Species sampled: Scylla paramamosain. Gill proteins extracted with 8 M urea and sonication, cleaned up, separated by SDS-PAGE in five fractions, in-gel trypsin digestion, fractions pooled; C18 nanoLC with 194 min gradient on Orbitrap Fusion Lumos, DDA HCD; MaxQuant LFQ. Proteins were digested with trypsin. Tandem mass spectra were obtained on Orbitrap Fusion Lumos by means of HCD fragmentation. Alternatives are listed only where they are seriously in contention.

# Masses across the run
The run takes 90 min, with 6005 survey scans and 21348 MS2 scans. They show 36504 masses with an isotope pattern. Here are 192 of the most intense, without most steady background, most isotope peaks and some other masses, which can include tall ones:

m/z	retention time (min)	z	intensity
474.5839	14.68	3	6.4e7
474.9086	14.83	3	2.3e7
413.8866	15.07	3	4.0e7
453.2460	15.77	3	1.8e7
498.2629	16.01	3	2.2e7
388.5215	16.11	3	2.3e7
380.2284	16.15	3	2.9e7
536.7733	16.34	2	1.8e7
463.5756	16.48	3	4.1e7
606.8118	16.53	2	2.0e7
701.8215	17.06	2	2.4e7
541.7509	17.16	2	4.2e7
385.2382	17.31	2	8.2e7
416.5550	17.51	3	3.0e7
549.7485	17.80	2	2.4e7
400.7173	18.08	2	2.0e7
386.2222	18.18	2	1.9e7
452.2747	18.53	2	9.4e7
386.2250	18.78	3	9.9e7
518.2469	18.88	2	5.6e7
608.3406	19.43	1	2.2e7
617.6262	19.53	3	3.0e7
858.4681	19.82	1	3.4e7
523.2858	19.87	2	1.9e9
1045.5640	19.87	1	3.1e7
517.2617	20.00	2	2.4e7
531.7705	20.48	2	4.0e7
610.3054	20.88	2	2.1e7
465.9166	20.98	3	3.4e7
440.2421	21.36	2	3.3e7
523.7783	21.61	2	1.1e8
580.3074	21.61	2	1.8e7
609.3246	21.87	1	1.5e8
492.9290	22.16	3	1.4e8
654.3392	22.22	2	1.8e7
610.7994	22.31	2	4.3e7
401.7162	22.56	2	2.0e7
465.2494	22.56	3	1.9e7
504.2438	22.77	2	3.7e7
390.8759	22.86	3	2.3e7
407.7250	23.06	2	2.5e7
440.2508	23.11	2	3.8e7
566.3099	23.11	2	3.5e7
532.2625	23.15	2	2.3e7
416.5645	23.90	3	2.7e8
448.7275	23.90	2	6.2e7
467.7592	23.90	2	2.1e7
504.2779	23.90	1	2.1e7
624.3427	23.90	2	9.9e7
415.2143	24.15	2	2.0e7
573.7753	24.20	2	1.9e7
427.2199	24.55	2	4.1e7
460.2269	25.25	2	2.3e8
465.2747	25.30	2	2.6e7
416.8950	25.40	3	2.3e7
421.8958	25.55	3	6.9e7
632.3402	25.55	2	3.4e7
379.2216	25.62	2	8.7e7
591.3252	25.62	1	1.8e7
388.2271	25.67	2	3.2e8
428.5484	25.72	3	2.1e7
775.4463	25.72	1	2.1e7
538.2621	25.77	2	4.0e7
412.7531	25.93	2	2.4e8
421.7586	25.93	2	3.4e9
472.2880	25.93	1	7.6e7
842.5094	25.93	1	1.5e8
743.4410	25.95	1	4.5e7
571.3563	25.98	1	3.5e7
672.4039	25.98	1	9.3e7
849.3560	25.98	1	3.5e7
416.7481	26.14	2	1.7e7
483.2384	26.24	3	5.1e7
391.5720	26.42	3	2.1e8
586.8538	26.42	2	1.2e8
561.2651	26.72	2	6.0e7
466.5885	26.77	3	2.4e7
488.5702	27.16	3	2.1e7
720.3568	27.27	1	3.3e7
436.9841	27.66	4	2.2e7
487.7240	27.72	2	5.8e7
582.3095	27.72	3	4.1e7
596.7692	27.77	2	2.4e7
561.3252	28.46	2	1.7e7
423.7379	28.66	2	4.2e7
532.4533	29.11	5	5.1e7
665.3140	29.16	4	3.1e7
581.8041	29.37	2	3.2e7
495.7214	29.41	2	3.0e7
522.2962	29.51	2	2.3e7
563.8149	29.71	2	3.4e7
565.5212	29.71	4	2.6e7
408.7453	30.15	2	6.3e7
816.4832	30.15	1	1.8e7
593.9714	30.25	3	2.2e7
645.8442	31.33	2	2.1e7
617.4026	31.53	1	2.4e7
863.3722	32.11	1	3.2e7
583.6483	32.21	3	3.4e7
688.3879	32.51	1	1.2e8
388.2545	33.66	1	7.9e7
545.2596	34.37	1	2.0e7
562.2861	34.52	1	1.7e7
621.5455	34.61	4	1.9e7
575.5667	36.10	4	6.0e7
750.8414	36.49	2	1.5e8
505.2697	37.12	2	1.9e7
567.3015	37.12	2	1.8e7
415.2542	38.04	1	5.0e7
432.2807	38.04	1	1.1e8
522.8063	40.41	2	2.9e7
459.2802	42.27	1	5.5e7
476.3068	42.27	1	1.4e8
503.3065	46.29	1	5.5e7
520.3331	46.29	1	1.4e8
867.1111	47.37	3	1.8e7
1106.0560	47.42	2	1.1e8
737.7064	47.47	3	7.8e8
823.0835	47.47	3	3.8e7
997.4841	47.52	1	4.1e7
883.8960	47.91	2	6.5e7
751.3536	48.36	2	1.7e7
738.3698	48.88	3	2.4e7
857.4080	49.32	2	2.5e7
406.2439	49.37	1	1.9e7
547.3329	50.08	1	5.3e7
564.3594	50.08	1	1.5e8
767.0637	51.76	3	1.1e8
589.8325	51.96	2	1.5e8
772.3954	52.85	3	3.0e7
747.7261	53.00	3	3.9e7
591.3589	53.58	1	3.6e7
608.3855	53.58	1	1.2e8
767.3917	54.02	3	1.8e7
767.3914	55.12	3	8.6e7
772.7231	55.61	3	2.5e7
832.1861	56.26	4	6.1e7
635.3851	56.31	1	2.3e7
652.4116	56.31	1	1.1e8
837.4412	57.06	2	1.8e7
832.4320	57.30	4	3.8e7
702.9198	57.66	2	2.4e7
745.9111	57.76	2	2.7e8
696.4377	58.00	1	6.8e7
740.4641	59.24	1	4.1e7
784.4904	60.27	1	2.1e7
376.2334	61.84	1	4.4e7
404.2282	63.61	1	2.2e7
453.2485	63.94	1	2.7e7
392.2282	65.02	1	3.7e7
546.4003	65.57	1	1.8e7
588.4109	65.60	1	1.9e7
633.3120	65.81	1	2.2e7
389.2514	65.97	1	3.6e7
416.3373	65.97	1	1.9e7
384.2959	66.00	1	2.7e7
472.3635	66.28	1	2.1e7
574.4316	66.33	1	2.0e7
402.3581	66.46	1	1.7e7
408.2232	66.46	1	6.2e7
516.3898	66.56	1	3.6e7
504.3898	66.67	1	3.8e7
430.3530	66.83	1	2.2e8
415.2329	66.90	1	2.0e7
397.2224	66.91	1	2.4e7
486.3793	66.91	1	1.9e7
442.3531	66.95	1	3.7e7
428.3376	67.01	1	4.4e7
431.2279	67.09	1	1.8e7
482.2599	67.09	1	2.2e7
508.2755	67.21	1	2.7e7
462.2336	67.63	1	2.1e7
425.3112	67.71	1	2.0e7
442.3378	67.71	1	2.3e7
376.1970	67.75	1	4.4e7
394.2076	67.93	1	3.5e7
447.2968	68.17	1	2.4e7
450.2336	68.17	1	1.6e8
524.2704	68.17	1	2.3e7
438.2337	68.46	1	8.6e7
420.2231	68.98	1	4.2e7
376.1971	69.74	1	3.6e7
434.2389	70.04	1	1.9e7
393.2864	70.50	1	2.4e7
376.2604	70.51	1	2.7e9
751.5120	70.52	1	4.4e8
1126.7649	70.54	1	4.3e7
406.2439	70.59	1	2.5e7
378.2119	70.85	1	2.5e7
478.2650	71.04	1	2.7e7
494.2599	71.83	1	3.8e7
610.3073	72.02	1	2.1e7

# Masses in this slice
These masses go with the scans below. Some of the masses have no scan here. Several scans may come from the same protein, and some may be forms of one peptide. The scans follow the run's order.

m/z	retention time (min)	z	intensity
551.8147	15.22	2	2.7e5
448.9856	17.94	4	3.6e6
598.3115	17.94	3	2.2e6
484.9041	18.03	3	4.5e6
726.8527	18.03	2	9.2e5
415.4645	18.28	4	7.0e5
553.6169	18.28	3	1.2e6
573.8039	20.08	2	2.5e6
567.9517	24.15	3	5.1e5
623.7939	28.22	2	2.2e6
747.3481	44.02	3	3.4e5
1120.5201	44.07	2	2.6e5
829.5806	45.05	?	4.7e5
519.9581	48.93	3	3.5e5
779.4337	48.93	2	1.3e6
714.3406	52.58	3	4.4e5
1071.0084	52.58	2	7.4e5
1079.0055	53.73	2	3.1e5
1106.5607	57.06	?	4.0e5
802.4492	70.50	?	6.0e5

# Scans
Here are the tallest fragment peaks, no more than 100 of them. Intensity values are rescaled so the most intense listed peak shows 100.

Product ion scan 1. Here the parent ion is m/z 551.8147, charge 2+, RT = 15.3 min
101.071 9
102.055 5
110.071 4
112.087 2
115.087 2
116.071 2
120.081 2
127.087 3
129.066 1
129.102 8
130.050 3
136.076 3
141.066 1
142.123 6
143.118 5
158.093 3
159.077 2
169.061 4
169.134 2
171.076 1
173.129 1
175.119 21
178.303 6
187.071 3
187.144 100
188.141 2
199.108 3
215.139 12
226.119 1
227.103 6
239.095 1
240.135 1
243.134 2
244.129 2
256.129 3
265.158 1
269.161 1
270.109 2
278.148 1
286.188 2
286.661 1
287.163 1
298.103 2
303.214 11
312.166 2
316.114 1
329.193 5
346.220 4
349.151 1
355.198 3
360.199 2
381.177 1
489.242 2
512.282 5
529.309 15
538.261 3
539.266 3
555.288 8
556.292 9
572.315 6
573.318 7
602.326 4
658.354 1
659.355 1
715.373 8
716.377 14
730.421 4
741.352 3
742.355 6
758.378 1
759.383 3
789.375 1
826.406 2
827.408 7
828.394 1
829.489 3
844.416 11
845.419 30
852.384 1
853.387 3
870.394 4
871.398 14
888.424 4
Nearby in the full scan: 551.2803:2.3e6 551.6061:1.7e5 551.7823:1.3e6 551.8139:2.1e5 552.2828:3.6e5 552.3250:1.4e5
Explained peaks: 175.119 [y1 +R], 360.199 [y3 +GQ], 489.242 [y4 +E], 602.326 [y5 +L], 730.421 [y6 +K], 829.489 [y7 +V], 158.093 [y1-NH3], 256.129 [b3-H2O], 355.198 [b4-H2O], 101.071 [imm Q], 102.055 [imm E], 112.087 [imm R-NH3]
Assignment: SSVVKLEGQR - 90%

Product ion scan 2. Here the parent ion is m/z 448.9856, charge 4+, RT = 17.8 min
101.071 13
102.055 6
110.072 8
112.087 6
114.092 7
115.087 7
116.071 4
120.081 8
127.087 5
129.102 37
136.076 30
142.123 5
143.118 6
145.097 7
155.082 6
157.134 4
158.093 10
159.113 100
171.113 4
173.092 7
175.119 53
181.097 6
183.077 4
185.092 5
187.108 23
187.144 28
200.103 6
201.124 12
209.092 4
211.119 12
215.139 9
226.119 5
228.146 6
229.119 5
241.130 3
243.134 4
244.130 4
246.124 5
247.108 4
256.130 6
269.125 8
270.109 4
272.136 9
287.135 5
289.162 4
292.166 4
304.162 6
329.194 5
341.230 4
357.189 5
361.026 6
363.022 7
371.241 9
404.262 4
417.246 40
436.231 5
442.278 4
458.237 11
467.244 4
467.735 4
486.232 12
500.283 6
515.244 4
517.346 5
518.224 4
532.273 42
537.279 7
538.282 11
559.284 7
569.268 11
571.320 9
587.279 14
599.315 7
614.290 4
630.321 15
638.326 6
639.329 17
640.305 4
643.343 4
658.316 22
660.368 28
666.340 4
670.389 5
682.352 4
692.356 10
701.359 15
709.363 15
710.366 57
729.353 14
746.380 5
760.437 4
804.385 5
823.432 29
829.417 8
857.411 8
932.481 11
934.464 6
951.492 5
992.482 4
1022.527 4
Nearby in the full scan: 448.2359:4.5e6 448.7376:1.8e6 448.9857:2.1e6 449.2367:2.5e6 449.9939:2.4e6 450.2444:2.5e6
Explained peaks: 175.119 [y1 +R], 304.162 [y2 +E], 417.246 [y3 +L], 532.273 [y4 +D], 660.368 [y5 +K], 823.432 [y6 +Y], 951.492 [y7 +Q], 1022.527 [y8 +A], 341.230 [b3 +LAR], 599.315 [b5 +EE], 158.093 [y1-NH3], 287.135 [y2-NH3], 515.244 [y4-NH3], 643.343 [y5-NH3], 934.464 [y7-NH3], 467.244 [y7-H2O++], 467.735 [y7-NH3++], 538.282 [y9-H2O++], 682.352 [b6-H2O], 157.134 [a2], 571.320 [a5], 226.119 [int TAA-H2O], 244.130 [int TAA], 357.189 [int ARE], 486.232 [int AREE], 101.071 [imm Q], 102.055 [imm E], 112.087 [imm R-NH3], 136.076 [imm Y]
Assignment: LAREETAAQYKDLER - 99%
Probably co-isolated: TLTPGDNEITRK/3 at m/z 448.91, with 215.139 [b2], 404.262 [y3], 517.346 [y4], 760.437 [y6], 932.481 [y8]

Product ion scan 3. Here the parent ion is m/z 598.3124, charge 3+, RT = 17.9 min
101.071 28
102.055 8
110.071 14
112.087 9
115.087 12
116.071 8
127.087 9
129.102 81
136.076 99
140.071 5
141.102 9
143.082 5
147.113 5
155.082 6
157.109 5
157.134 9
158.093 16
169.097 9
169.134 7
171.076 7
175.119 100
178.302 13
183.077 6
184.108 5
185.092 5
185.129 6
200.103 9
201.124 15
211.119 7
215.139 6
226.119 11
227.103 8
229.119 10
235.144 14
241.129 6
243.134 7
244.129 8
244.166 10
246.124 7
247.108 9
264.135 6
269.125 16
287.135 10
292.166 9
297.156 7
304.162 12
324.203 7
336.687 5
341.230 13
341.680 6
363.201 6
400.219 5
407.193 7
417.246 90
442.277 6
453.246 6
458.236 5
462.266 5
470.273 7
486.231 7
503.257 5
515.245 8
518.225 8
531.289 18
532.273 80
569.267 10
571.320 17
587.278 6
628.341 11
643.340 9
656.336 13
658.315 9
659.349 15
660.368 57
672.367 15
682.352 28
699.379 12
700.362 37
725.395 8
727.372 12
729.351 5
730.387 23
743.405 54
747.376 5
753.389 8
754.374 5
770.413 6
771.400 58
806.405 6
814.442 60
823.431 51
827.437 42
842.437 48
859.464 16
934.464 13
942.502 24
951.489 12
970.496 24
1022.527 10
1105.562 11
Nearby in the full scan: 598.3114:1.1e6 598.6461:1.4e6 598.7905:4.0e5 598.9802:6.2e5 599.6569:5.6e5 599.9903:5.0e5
Same neutral mass as scan 2, at another charge and at about the same time. Shared peaks include that scan's y1, y2, y3, y4, y5, y6, y7 and y8.
Explained peaks: 175.119 [y1 +R], 304.162 [y2 +E], 417.246 [y3 +L], 532.273 [y4 +D], 660.368 [y5 +K], 823.431 [y6 +Y], 951.489 [y7 +Q], 1022.527 [y8 +A], 185.129 [b2 +LA], 341.230 [b3 +R], 470.273 [b4 +E], 700.362 [b6 +ET], 771.400 [b7 +A], 842.437 [b8 +A], 970.496 [b9 +Q], 157.109 [y1-H2O], 158.093 [y1-NH3], 287.135 [y2-NH3], 400.219 [y3-NH3], 515.245 [y4-NH3], 643.340 [y5-NH3], 806.405 [y6-NH3], 934.464 [y7-NH3], 503.257 [y8-NH3++], 324.203 [b3-NH3], 453.246 [b4-NH3], 682.352 [b6-H2O], 341.680 [b6-H2O++], 753.389 [b7-H2O], 754.374 [b7-NH3], 157.134 [a2], 442.277 [a4], 672.367 [a6], 743.405 [a7], 814.442 [a8], 942.502 [a9], 115.087 [int AA-CO], 143.082 [int AA], 200.103 [int AQ], 201.124 [int DL-CO], 215.139 [int LE-CO], 229.119 [int DL], 243.134 [int LE], 244.129 [int KD], 292.166 [int YK], 407.193 [int YKD], 486.231 [int AREE], 101.071 [imm Q], 102.055 [imm E], 112.087 [imm R-NH3], 136.076 [imm Y]
Assignment: LAREETAAQYKDLER - 98%

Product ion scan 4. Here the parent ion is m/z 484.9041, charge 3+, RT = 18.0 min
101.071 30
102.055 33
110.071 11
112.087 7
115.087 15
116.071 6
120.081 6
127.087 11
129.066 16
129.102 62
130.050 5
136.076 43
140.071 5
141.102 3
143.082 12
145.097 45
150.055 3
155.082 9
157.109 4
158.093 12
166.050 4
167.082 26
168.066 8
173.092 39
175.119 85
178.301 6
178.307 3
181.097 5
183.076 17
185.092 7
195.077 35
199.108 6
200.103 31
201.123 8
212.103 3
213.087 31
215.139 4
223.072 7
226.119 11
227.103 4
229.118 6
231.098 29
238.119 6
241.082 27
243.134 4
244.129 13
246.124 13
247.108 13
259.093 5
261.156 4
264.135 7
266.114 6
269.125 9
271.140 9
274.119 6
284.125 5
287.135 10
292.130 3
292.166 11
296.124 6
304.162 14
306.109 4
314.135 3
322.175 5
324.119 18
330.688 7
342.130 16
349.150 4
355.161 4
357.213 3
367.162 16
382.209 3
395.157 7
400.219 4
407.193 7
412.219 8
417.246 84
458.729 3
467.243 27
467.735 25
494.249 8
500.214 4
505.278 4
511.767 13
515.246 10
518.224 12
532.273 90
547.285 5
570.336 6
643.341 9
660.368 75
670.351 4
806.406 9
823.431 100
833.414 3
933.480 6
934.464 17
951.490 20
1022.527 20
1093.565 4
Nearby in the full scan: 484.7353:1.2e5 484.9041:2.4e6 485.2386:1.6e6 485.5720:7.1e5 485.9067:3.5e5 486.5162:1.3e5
Against scan 2, this peptide measures about 340.22 Da lighter. The peaks in common include that scan's y1, y2, y3, y4, y5, y6, y7 and y8. Shifted by that mass: scan 2's b5 to 259.093 (b2 here).
Explained peaks: 175.119 [y1 +R], 304.162 [y2 +E], 417.246 [y3 +L], 532.273 [y4 +D], 660.368 [y5 +K], 330.688 [y5++], 823.431 [y6 +Y], 412.219 [y6++], 951.490 [y7 +Q], 1022.527 [y8 +A], 511.767 [y8++], 1093.565 [y9 +A], 547.285 [y9++], 259.093 [b2 +EE], 157.109 [y1-H2O], 158.093 [y1-NH3], 287.135 [y2-NH3], 400.219 [y3-NH3], 515.246 [y4-NH3], 643.341 [y5-NH3], 322.175 [y5-NH3++], 806.406 [y6-NH3], 933.480 [y7-H2O], 934.464 [y7-NH3], 467.243 [y7-H2O++], 467.735 [y7-NH3++], 241.082 [b2-H2O], 342.130 [b3-H2O], 102.055 [a1], 231.098 [a2], 115.087 [int AA-CO], 143.082 [int AA], 145.097 [int TA-CO], 155.082 [int TA-H2O], 173.092 [int TA], 200.103 [int AQ], 201.123 [int DL-CO], 215.139 [int LE-CO], 229.118 [int DL], 243.134 [int LE], 244.129 [int KD], 264.135 [int QY-CO], 271.140 [int AAQ], 292.130 [int QY], 292.166 [int YK], 357.213 [int KDL], 407.193 [int YKD], 101.071 [imm Q], 112.087 [imm R-NH3], 136.076 [imm Y]
Assignment: EETAAQYKDLER - 99%

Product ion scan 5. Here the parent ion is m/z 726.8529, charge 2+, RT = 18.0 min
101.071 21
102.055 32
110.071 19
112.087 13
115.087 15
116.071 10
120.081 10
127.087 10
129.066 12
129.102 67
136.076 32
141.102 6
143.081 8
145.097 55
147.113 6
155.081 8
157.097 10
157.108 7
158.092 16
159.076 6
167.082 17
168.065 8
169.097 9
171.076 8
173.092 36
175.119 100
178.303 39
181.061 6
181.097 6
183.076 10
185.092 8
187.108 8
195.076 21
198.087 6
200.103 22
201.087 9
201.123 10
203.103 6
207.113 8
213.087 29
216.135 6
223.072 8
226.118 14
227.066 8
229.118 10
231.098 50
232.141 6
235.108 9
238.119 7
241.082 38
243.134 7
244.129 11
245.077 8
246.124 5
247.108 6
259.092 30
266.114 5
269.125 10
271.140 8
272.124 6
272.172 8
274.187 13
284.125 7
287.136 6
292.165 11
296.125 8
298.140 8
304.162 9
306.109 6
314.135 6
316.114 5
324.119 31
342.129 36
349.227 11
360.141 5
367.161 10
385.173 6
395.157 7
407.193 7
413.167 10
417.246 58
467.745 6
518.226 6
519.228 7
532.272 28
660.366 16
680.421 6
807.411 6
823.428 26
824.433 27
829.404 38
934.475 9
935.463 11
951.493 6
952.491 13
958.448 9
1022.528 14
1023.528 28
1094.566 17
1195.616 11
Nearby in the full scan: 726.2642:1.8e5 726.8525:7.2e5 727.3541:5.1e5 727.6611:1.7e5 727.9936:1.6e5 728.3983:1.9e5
The same neutral mass as scan 4, at another charge and at about the same time. The peaks in common include that scan's y1, y2, y3, y4, y5, y6, y7 and y8.
Explained peaks: 175.119 [y1 +R], 304.162 [y2 +E], 417.246 [y3 +L], 532.272 [y4 +D], 660.366 [y5 +K], 823.428 [y6 +Y], 951.493 [y7 +Q], 1022.528 [y8 +A], 259.092 [b2 +EE], 360.141 [b3 +T], 157.108 [y1-H2O], 158.092 [y1-NH3], 287.136 [y2-NH3], 241.082 [b2-H2O], 342.129 [b3-H2O], 413.167 [b4-H2O], 102.055 [a1], 231.098 [a2], 226.118 [int TAA-H2O], 244.129 [int TAA], 271.140 [int AAQ], 407.193 [int YKD], 101.071 [imm Q], 112.087 [imm R-NH3], 136.076 [imm Y], 824.433 [y6 iso1]
Assignment: EETAAQYKDLER - 99%

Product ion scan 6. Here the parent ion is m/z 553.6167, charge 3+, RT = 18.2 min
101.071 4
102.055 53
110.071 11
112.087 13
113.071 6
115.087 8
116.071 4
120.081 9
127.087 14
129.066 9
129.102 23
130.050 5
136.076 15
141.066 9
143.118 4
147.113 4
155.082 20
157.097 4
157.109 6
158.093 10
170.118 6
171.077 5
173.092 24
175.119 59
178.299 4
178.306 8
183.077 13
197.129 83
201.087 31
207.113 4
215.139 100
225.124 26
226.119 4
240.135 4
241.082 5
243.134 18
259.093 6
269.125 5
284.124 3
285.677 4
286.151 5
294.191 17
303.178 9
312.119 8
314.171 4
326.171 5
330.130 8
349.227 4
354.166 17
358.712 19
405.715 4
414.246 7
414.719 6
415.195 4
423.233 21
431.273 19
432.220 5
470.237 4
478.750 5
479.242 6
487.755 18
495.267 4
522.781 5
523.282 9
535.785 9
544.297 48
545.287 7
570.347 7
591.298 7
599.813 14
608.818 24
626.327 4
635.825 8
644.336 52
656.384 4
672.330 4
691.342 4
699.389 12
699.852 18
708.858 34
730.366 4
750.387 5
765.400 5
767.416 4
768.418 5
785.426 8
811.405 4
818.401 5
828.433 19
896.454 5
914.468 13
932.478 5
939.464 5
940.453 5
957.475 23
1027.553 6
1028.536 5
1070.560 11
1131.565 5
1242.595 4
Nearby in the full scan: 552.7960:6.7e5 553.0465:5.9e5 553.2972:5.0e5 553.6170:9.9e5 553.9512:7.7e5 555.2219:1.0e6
Explained peaks: 175.119 [y1 +R], 303.178 [y2 +Q], 431.273 [y3 +K], 294.191 [y4++ +R], 358.712 [y5++ +E], 423.233 [y6++ +E], 487.755 [y7++ +E], 544.297 [y8++ +L], 608.818 [y9++ +E], 644.336 [y10++ +A], 708.858 [y11++ +E], 765.400 [y12++ +L], 243.134 [b2 +EL], 157.109 [y1-H2O], 158.093 [y1-NH3], 286.151 [y2-NH3], 414.246 [y3-NH3], 570.347 [y4-NH3], 285.677 [y4-NH3++], 699.389 [y5-NH3], 828.433 [y6-NH3], 414.719 [y6-NH3++], 957.475 [y7-NH3], 478.750 [y7-H2O++], 479.242 [y7-NH3++], 1070.560 [y8-NH3], 535.785 [y8-NH3++], 599.813 [y9-H2O++], 635.825 [y10-NH3++], 699.852 [y11-H2O++], 225.124 [b2-H2O], 354.166 [b3-H2O], 102.055 [a1], 215.139 [a2], 173.092 [int EA-CO], 183.077 [int EA-H2O], 201.087 [int EA], 241.082 [int EE-H2O], 259.093 [int EE], 312.119 [int EAE-H2O], 314.171 [int LEA], 330.130 [int EAE], 415.195 [int EER], 101.071 [imm Q], 112.087 [imm R-NH3]
Assignment: ELEAELEEERKQR - 99%

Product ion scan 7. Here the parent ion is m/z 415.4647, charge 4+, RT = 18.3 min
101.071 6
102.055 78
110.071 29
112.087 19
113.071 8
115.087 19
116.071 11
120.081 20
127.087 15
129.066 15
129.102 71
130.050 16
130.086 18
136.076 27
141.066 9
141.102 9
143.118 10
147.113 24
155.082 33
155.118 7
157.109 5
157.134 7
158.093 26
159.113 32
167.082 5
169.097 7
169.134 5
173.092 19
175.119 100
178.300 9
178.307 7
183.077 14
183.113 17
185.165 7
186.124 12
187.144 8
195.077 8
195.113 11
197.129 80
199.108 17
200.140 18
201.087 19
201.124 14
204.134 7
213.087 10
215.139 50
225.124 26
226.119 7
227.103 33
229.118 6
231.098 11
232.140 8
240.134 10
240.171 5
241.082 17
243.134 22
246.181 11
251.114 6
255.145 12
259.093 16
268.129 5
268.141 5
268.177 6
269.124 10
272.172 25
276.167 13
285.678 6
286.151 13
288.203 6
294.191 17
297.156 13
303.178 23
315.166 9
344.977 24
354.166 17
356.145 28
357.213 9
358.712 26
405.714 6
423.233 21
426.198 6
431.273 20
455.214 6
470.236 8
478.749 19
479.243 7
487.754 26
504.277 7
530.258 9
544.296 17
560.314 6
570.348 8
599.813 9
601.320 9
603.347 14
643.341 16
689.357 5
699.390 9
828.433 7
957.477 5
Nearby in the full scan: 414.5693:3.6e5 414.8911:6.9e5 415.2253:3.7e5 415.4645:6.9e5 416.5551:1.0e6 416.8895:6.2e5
Same neutral mass as scan 6, at another charge and at about the same time. Recurring here: scan 6's y1, y2, y3, y4++, y5++, y6++, y7++ and y8++.
Explained peaks: 175.119 [y1 +R], 303.178 [y2 +Q], 431.273 [y3 +K], 294.191 [y4++ +R], 358.712 [y5++ +E], 423.233 [y6++ +E], 487.754 [y7++ +E], 544.296 [y8++ +L], 243.134 [b2 +EL], 157.109 [y1-H2O], 158.093 [y1-NH3], 286.151 [y2-NH3], 570.348 [y4-NH3], 285.678 [y4-NH3++], 699.390 [y5-NH3], 828.433 [y6-NH3], 957.477 [y7-NH3], 478.749 [y7-H2O++], 479.243 [y7-NH3++], 599.813 [y9-H2O++], 225.124 [b2-H2O], 354.166 [b3-H2O], 102.055 [a1], 215.139 [a2], 101.071 [imm Q], 112.087 [imm R-NH3]
Assignment: ELEAELEEERKQR - 99%

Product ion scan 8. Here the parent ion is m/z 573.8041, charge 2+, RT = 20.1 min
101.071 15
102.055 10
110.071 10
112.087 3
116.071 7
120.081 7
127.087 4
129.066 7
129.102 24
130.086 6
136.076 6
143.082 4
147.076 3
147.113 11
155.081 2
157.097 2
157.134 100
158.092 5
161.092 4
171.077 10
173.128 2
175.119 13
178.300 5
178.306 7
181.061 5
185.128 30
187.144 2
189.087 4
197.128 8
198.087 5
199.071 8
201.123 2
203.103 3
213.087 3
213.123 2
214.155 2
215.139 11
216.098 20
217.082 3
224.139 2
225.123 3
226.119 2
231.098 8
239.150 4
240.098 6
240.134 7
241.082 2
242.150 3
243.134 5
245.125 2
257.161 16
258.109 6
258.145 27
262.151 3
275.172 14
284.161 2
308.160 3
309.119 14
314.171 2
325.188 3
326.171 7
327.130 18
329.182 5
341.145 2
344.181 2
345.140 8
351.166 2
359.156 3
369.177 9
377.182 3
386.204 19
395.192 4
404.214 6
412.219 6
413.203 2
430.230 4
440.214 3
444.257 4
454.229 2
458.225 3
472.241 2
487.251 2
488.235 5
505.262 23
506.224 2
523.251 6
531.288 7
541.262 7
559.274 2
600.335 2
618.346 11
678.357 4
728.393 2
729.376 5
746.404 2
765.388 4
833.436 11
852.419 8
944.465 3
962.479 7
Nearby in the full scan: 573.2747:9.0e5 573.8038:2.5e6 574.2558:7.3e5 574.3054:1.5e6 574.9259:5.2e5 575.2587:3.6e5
Explained peaks: 147.113 [y1 +K], 275.172 [y2 +Q], 404.214 [y3 +E], 505.262 [y4 +T], 618.346 [y5 +L], 746.404 [y6 +Q], 833.436 [y7 +S], 962.479 [y8 +E], 185.128 [b2 +AL], 314.171 [b3 +E], 129.102 [y1-H2O], 130.086 [y1-NH3], 257.161 [y2-H2O], 258.145 [y2-NH3], 386.204 [y3-H2O], 487.251 [y4-H2O], 488.235 [y4-NH3], 600.335 [y5-H2O], 728.393 [y6-H2O], 729.376 [y6-NH3], 944.465 [y8-H2O], 157.134 [a2], 326.171 [int LTE-H2O], 327.130 [int ESQ-H2O], 329.182 [int SQL], 341.145 [int TEQ-H2O], 344.181 [int LTE], 345.140 [int ESQ], 359.156 [int TEQ], 430.230 [int SQLT], 458.225 [int LESQ], 472.241 [int QLTE], 101.071 [imm Q], 102.055 [imm E]
Assignment: ALESQLTEQK - 99%

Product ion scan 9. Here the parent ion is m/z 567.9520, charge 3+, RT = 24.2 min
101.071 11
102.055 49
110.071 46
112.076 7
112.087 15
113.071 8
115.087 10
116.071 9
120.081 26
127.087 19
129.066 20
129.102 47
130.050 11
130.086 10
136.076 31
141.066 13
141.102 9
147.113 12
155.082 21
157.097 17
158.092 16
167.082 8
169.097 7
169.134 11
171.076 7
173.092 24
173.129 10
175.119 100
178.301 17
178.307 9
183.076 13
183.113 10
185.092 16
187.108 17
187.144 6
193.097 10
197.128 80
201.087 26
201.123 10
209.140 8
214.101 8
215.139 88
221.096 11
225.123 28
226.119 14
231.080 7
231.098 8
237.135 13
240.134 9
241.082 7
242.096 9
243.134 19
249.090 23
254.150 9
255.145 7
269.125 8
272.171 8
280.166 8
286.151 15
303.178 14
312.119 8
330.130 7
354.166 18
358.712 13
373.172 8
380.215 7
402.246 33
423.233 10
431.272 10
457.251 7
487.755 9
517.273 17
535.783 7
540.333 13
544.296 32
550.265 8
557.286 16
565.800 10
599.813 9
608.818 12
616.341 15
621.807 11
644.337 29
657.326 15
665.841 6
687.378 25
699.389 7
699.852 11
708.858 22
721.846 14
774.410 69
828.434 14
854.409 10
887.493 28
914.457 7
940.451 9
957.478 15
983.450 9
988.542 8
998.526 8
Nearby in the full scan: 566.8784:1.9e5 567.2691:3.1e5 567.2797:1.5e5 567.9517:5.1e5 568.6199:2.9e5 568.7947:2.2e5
Explained peaks: -
Assignment: not identified

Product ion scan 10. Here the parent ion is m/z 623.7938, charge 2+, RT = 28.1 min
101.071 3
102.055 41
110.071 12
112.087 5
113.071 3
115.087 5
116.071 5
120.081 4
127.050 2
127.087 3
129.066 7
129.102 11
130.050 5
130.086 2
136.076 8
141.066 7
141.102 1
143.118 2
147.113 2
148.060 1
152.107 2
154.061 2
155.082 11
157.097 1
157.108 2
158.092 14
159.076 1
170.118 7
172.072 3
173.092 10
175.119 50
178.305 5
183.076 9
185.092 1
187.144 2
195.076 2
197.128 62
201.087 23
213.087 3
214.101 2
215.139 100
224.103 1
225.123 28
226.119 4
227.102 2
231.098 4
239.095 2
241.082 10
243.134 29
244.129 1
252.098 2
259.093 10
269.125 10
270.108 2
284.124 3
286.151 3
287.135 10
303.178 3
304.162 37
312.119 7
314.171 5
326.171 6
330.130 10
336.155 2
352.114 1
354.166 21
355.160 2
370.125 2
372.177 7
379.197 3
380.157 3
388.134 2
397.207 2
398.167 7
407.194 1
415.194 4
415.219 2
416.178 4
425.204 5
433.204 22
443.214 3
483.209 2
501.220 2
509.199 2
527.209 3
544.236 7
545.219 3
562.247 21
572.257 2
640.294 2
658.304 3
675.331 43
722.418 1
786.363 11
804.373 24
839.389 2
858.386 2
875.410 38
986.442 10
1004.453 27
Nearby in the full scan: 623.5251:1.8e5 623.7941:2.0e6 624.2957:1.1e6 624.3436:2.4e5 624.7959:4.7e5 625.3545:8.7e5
Explained peaks: 175.119 [y1 +R], 304.162 [y2 +E], 433.204 [y3 +E], 562.247 [y4 +E], 675.331 [y5 +L], 804.373 [y6 +E], 875.410 [y7 +A], 1004.453 [y8 +E], 243.134 [b2 +EL], 372.177 [b3 +E], 443.214 [b4 +A], 572.257 [b5 +E], 157.108 [y1-H2O], 158.092 [y1-NH3], 286.151 [y2-H2O], 287.135 [y2-NH3], 415.194 [y3-H2O], 416.178 [y3-NH3], 544.236 [y4-H2O], 545.219 [y4-NH3], 658.304 [y5-NH3], 786.363 [y6-H2O], 858.386 [y7-NH3], 986.442 [y8-H2O], 225.123 [b2-H2O], 354.166 [b3-H2O], 425.204 [b4-H2O], 102.055 [a1], 215.139 [a2], 415.219 [a4], 173.092 [int EA-CO], 183.076 [int EA-H2O], 201.087 [int EA], 231.098 [int EE-CO], 241.082 [int EE-H2O], 259.093 [int EE], 312.119 [int EAE-H2O], 314.171 [int LEA], 330.130 [int EAE], 370.125 [int EEE-H2O], 388.134 [int EEE], 501.220 [int ELEE], 112.087 [imm R-NH3]
Assignment: ELEAELEEER - 99%

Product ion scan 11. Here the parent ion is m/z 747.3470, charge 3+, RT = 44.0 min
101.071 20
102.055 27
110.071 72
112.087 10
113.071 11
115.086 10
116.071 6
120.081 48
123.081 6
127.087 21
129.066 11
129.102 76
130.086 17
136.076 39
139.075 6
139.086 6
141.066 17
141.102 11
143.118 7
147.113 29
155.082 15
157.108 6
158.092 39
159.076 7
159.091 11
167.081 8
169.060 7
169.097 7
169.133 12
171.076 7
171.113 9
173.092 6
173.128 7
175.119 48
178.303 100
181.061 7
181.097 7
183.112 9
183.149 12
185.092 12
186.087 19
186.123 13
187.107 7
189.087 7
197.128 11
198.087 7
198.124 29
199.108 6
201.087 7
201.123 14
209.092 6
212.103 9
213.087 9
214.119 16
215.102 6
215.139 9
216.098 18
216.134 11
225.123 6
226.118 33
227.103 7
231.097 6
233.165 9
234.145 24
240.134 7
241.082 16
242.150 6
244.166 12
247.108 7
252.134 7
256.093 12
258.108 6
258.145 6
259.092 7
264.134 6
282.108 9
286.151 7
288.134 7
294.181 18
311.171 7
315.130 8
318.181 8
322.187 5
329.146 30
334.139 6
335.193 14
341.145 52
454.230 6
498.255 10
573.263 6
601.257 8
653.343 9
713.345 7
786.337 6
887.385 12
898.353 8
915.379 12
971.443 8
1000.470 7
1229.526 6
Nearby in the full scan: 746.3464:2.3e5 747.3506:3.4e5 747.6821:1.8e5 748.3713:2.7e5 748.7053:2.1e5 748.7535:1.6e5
Explained peaks: 147.113 [y1 +K], 234.145 [y2 +S], 335.193 [y3 +T], 498.255 [y4 +Y], 713.345 [y6 +SQ], 186.087 [b2 +NA], 315.130 [b3 +E], 786.337 [b7], 915.379 [b8 +E], 129.102 [y1-H2O], 130.086 [y1-NH3], 216.134 [y2-H2O], 169.060 [b2-NH3], 898.353 [b8-NH3], 158.092 [a2], 887.385 [a8], 101.071 [imm Q], 102.055 [imm E], 112.087 [imm R-NH3], 136.076 [imm Y]
Assignment: NAEAERDELQEELSQYTSK - 99%

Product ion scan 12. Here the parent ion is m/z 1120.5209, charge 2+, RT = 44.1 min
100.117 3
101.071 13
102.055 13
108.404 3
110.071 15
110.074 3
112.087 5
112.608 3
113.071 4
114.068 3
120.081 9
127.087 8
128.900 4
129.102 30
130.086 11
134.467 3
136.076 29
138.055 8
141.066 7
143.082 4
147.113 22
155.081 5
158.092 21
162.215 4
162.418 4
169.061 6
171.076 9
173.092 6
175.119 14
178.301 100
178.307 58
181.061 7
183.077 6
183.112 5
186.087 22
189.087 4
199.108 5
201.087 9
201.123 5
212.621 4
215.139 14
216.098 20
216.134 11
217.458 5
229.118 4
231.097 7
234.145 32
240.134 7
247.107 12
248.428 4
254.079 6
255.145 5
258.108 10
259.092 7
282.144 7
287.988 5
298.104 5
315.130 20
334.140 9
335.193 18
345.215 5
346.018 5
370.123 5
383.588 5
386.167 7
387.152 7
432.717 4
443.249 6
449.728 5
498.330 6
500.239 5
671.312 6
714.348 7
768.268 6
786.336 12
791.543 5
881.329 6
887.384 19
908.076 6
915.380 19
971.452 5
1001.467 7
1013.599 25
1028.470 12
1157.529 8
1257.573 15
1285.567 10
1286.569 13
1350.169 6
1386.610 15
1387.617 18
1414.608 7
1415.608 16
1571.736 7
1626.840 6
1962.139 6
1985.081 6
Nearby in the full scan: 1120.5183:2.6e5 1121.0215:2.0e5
The same neutral mass as scan 11, at another charge and at about the same time. Shared peaks include scan 11's b2, b3, b7, b8, y1, y2 and y3.
Explained peaks: 147.113 [y1 +K], 234.145 [y2 +S], 335.193 [y3 +T], 186.087 [b2 +NA], 315.130 [b3 +E], 386.167 [b4 +A], 671.312 [b6 +ER], 786.336 [b7 +D], 915.380 [b8 +E], 1028.470 [b9 +L], 1285.567 [b11 +QE], 1414.608 [b12 +E], 129.102 [y1-H2O], 130.086 [y1-NH3], 216.134 [y2-H2O], 169.061 [b2-NH3], 298.104 [b3-NH3], 158.092 [a2], 887.384 [a8], 1257.573 [a11], 1386.610 [a12], 387.152 [int QEE], 101.071 [imm Q], 102.055 [imm E], 112.087 [imm R-NH3], 136.076 [imm Y], 1286.569 [b11 iso1], 1387.617 [a12 iso1]
Assignment: NAEAERDELQEELSQYTSK - 99%

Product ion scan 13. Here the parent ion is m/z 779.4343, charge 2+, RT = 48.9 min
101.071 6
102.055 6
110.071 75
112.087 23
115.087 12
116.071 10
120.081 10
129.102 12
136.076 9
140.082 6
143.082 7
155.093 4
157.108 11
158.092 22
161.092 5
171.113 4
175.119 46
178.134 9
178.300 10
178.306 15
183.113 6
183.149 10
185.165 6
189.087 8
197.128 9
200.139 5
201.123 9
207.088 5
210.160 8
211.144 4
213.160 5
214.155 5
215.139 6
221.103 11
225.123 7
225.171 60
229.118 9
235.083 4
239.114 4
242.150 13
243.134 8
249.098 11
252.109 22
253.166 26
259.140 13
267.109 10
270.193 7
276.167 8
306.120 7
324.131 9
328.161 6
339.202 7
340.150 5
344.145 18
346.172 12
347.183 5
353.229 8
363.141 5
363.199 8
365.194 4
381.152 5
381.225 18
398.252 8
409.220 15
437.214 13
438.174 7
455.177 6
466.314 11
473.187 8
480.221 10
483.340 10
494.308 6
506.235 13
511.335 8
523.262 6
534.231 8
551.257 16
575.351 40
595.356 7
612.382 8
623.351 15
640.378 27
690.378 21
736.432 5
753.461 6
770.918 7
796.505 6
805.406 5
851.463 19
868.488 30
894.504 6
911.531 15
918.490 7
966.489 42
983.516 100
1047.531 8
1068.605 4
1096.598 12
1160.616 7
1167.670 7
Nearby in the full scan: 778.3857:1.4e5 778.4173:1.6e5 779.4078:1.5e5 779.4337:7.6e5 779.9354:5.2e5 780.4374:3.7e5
Explained peaks: 175.119 [y1 +R], 276.167 [y2 +T], 363.199 [y3 +S], 575.351 [y5 +LV], 690.378 [y6 +D], 805.406 [y7 +D], 918.490 [y8 +L], 1047.531 [y9 +E], 1160.616 [y10 +I], 270.193 [b2 +RL], 398.252 [b3 +Q], 511.335 [b4 +I], 640.378 [b5 +E], 753.461 [b6 +L], 868.488 [b7 +D], 983.516 [b8 +D], 1096.598 [b9 +L], 157.108 [y1-H2O], 158.092 [y1-NH3], 259.140 [y2-NH3], 346.172 [y3-NH3], 253.166 [b2-NH3], 381.225 [b3-NH3], 494.308 [b4-NH3], 623.351 [b5-NH3], 736.432 [b6-NH3], 851.463 [b7-NH3], 966.489 [b8-NH3], 483.340 [a4], 612.382 [a5], 1068.605 [a9], 770.918 [p-NH3++], 161.092 [int ST-CO], 185.165 [int LV-CO], 189.087 [int ST], 201.123 [int LD-CO], 213.160 [int LV], 214.155 [int LQ-CO], 215.139 [int IE-CO], 225.123 [int IE-H2O], 229.118 [int LD], 242.150 [int LQ], 243.134 [int IE], 344.145 [int LDD], 473.187 [int ELDD], 101.071 [imm Q], 102.055 [imm E], 112.087 [imm R-NH3]
Assignment: RLQIELDDLVSTR - 99%

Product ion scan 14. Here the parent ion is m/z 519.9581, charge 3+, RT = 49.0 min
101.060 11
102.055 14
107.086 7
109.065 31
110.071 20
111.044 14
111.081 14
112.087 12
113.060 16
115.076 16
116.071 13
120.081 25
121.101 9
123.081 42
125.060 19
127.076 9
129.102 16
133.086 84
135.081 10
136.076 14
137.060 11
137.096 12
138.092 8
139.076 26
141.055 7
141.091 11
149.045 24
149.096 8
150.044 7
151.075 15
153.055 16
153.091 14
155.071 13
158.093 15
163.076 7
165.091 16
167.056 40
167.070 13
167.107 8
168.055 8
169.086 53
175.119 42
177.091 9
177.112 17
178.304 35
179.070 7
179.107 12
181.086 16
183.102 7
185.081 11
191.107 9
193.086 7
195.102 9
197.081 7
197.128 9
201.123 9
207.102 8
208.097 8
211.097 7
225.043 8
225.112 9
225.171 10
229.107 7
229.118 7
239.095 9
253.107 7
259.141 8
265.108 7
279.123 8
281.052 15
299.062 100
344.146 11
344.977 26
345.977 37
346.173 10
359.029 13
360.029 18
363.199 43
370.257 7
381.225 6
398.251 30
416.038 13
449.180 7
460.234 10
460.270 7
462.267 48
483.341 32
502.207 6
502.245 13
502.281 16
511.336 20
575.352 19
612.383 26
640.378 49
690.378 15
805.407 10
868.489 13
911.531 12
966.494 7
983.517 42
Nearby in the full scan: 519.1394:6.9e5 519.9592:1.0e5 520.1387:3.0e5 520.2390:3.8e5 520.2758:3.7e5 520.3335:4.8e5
Same neutral mass as scan 13, at another charge and at about the same time. The peaks in common include scan 13's b5, b7, b8, y1, y3, y5, y6 and y7.
Explained peaks: 175.119 [y1 +R], 363.199 [y3 +ST], 462.267 [y4 +V], 575.352 [y5 +L], 690.378 [y6 +D], 805.407 [y7 +D], 398.251 [b3 +RLQ], 511.336 [b4 +I], 640.378 [b5 +E], 868.489 [b7 +LD], 983.517 [b8 +D], 158.093 [y1-NH3], 259.141 [y2-NH3], 346.173 [y3-NH3], 381.225 [b3-NH3], 966.494 [b8-NH3], 370.257 [a3], 483.341 [a4], 612.383 [a5], 344.146 [int LDD], 102.055 [imm E], 112.087 [imm R-NH3]
Assignment: RLQIELDDLVSTR - 99%

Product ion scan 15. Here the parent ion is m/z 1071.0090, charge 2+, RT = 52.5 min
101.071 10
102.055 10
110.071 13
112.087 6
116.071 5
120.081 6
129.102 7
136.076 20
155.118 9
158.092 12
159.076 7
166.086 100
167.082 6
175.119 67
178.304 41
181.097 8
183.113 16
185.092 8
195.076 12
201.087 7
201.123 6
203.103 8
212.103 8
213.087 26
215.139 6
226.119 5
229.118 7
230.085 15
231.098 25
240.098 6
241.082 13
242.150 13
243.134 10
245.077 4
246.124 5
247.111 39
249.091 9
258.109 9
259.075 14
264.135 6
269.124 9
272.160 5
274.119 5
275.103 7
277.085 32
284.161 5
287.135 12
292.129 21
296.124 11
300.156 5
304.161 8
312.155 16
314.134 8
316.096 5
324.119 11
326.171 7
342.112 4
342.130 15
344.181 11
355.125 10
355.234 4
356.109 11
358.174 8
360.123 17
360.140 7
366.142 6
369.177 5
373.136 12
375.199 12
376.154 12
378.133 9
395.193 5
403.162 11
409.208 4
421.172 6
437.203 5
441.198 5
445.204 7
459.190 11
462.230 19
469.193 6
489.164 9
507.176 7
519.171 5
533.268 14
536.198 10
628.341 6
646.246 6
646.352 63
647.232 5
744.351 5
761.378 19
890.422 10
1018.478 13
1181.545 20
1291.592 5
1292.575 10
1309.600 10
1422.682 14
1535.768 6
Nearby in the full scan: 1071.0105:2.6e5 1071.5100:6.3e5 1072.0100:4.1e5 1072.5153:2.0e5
Explained peaks: 175.119 [y1 +R], 304.161 [y2 +E], 375.199 [y3 +A], 462.230 [y4 +S], 533.268 [y5 +A], 646.352 [y6 +L], 761.378 [y7 +D], 890.422 [y8 +E], 1018.478 [y9 +Q], 1181.545 [y10 +Y], 1309.600 [y11 +Q], 1422.682 [y12 +L], 1535.768 [y13 +L], 247.111 [b2 +VM[Oxidation]], 376.154 [b3 +E], 158.092 [y1-NH3], 287.135 [y2-NH3], 358.174 [y3-NH3], 445.204 [y4-NH3], 628.341 [y6-H2O], 744.351 [y7-NH3], 1291.592 [y11-H2O], 1292.575 [y11-NH3], 183.113 [b2-CH4SO], 312.155 [b3-CH4SO], 459.190 [b4-H2O], 272.160 [int LAS], 300.156 [int DLA], 326.171 [int TEL-H2O], 342.130 [int ETE-H2O], 344.181 [int TEL], 355.125 [int QED-H2O], 355.234 [int LLQ], 360.123 [int M[Oxidation]ET-H2O], 360.140 [int ETE], 373.136 [int QED], 378.133 [int M[Oxidation]ET], 403.162 [int YQE-H2O], 421.172 [int YQE], 507.176 [int M[Oxidation]ETE], 536.198 [int YQED], 101.071 [imm Q], 102.055 [imm E], 112.087 [imm R-NH3], 136.076 [imm Y]
Assignment: VM[Oxidation]ETELLQYQEDLASAER - 99%

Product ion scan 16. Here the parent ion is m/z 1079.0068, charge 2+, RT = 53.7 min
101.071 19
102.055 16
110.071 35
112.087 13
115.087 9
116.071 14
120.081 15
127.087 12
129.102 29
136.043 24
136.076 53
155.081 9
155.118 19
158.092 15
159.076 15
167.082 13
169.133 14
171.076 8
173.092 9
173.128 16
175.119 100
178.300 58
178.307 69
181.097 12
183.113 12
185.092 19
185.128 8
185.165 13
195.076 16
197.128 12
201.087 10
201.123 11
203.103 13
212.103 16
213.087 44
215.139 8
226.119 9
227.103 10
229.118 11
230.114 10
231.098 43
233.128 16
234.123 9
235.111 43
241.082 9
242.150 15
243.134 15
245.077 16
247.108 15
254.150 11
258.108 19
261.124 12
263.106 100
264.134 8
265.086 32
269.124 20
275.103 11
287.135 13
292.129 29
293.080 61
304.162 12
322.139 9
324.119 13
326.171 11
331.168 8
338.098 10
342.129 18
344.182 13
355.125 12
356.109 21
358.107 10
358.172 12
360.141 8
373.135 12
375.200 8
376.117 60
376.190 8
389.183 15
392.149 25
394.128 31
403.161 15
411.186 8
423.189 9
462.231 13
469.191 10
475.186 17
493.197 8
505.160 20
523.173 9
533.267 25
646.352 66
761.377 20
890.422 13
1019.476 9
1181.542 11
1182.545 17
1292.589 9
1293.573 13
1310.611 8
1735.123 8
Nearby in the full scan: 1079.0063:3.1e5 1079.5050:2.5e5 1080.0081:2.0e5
Against scan 15, the neutral mass is about 16.00 Da heavier. Recurring here: scan 15's y2, y3, y4, y5, y6, y7, y8 and y10. Shifted by that mass: scan 15's b2 to 263.106, b3 to 392.149.
Explained peaks: 175.119 [y1 +R], 304.162 [y2 +E], 375.200 [y3 +A], 462.231 [y4 +S], 533.267 [y5 +A], 646.352 [y6 +L], 761.377 [y7 +D], 890.422 [y8 +E], 1181.542 [y10 +YQ], 263.106 [b2 +VM[Dioxidation]], 392.149 [b3 +E], 493.197 [b4 +T], 158.092 [y1-NH3], 287.135 [y2-NH3], 358.172 [y3-NH3], 475.186 [b4-H2O], 235.111 [a2], 212.103 [int ASA-H2O], 230.114 [int ASA], 326.171 [int TEL-H2O], 342.129 [int ETE-H2O], 344.182 [int TEL], 355.125 [int QED-H2O], 360.141 [int ETE], 373.135 [int QED], 376.117 [int M[Dioxidation]ET-H2O], 394.128 [int M[Dioxidation]ET], 523.173 [int M[Dioxidation]ETE], 101.071 [imm Q], 102.055 [imm E], 112.087 [imm R-NH3], 136.076 [imm Y]
Assignment: VM[Dioxidation]ETELLQYQEDLASAER - 85%

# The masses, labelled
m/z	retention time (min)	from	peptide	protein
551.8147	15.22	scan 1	SSVVKLEGQR	Myosin motor domain-containing protein (A0AAW0SHC1)
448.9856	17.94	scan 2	LAREETAAQYKDLER	Myosin motor domain-containing protein (A0AAW0SHC1)
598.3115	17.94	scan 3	LAREETAAQYKDLER	Myosin motor domain-containing protein (A0AAW0SHC1)
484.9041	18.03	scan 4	EETAAQYKDLER	Myosin motor domain-containing protein (A0AAW0SHC1)
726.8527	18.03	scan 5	EETAAQYKDLER	Myosin motor domain-containing protein (A0AAW0SHC1)
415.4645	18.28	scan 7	ELEAELEEERKQR	Myosin motor domain-containing protein (A0AAW0SHC1)
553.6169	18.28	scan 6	ELEAELEEERKQR	Myosin motor domain-containing protein (A0AAW0SHC1)
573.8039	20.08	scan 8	ALESQLTEQK	Myosin motor domain-containing protein (A0AAW0SHC1)
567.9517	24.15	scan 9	unknown	-
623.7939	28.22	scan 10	ELEAELEEER	Myosin motor domain-containing protein (A0AAW0SHC1)
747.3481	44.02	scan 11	NAEAERDELQEELSQYTSK	Myosin motor domain-containing protein (A0AAW0SHC1)
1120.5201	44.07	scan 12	NAEAERDELQEELSQYTSK	Myosin motor domain-containing protein (A0AAW0SHC1)
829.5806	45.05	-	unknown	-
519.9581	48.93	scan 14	RLQIELDDLVSTR	Myosin motor domain-containing protein (A0AAW0SHC1)
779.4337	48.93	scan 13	RLQIELDDLVSTR	Myosin motor domain-containing protein (A0AAW0SHC1)
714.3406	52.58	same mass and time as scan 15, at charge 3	VM[Oxidation]ETELLQYQEDLASAER	Myosin motor domain-containing protein (A0AAW0SHC1)
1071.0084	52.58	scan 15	VM[Oxidation]ETELLQYQEDLASAER	Myosin motor domain-containing protein (A0AAW0SHC1)
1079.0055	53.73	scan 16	VM[Dioxidation]ETELLQYQEDLASAER	Myosin motor domain-containing protein (A0AAW0SHC1)
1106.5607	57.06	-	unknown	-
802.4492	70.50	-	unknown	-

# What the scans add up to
- Scans 1, 2, 3, 4, 5, 6, 7, 8, 10, 11, 12, 13, 14, 15 and 16: 9 peptides of Myosin motor domain-containing protein (O3P69_018921, A0AAW0SHC1). These scans cover residues 1168-1180, 1196-1205, 1260-1272, 1326-1340, 1344-1361, 1365-1383 and 1438-1447 of its 1675 residues.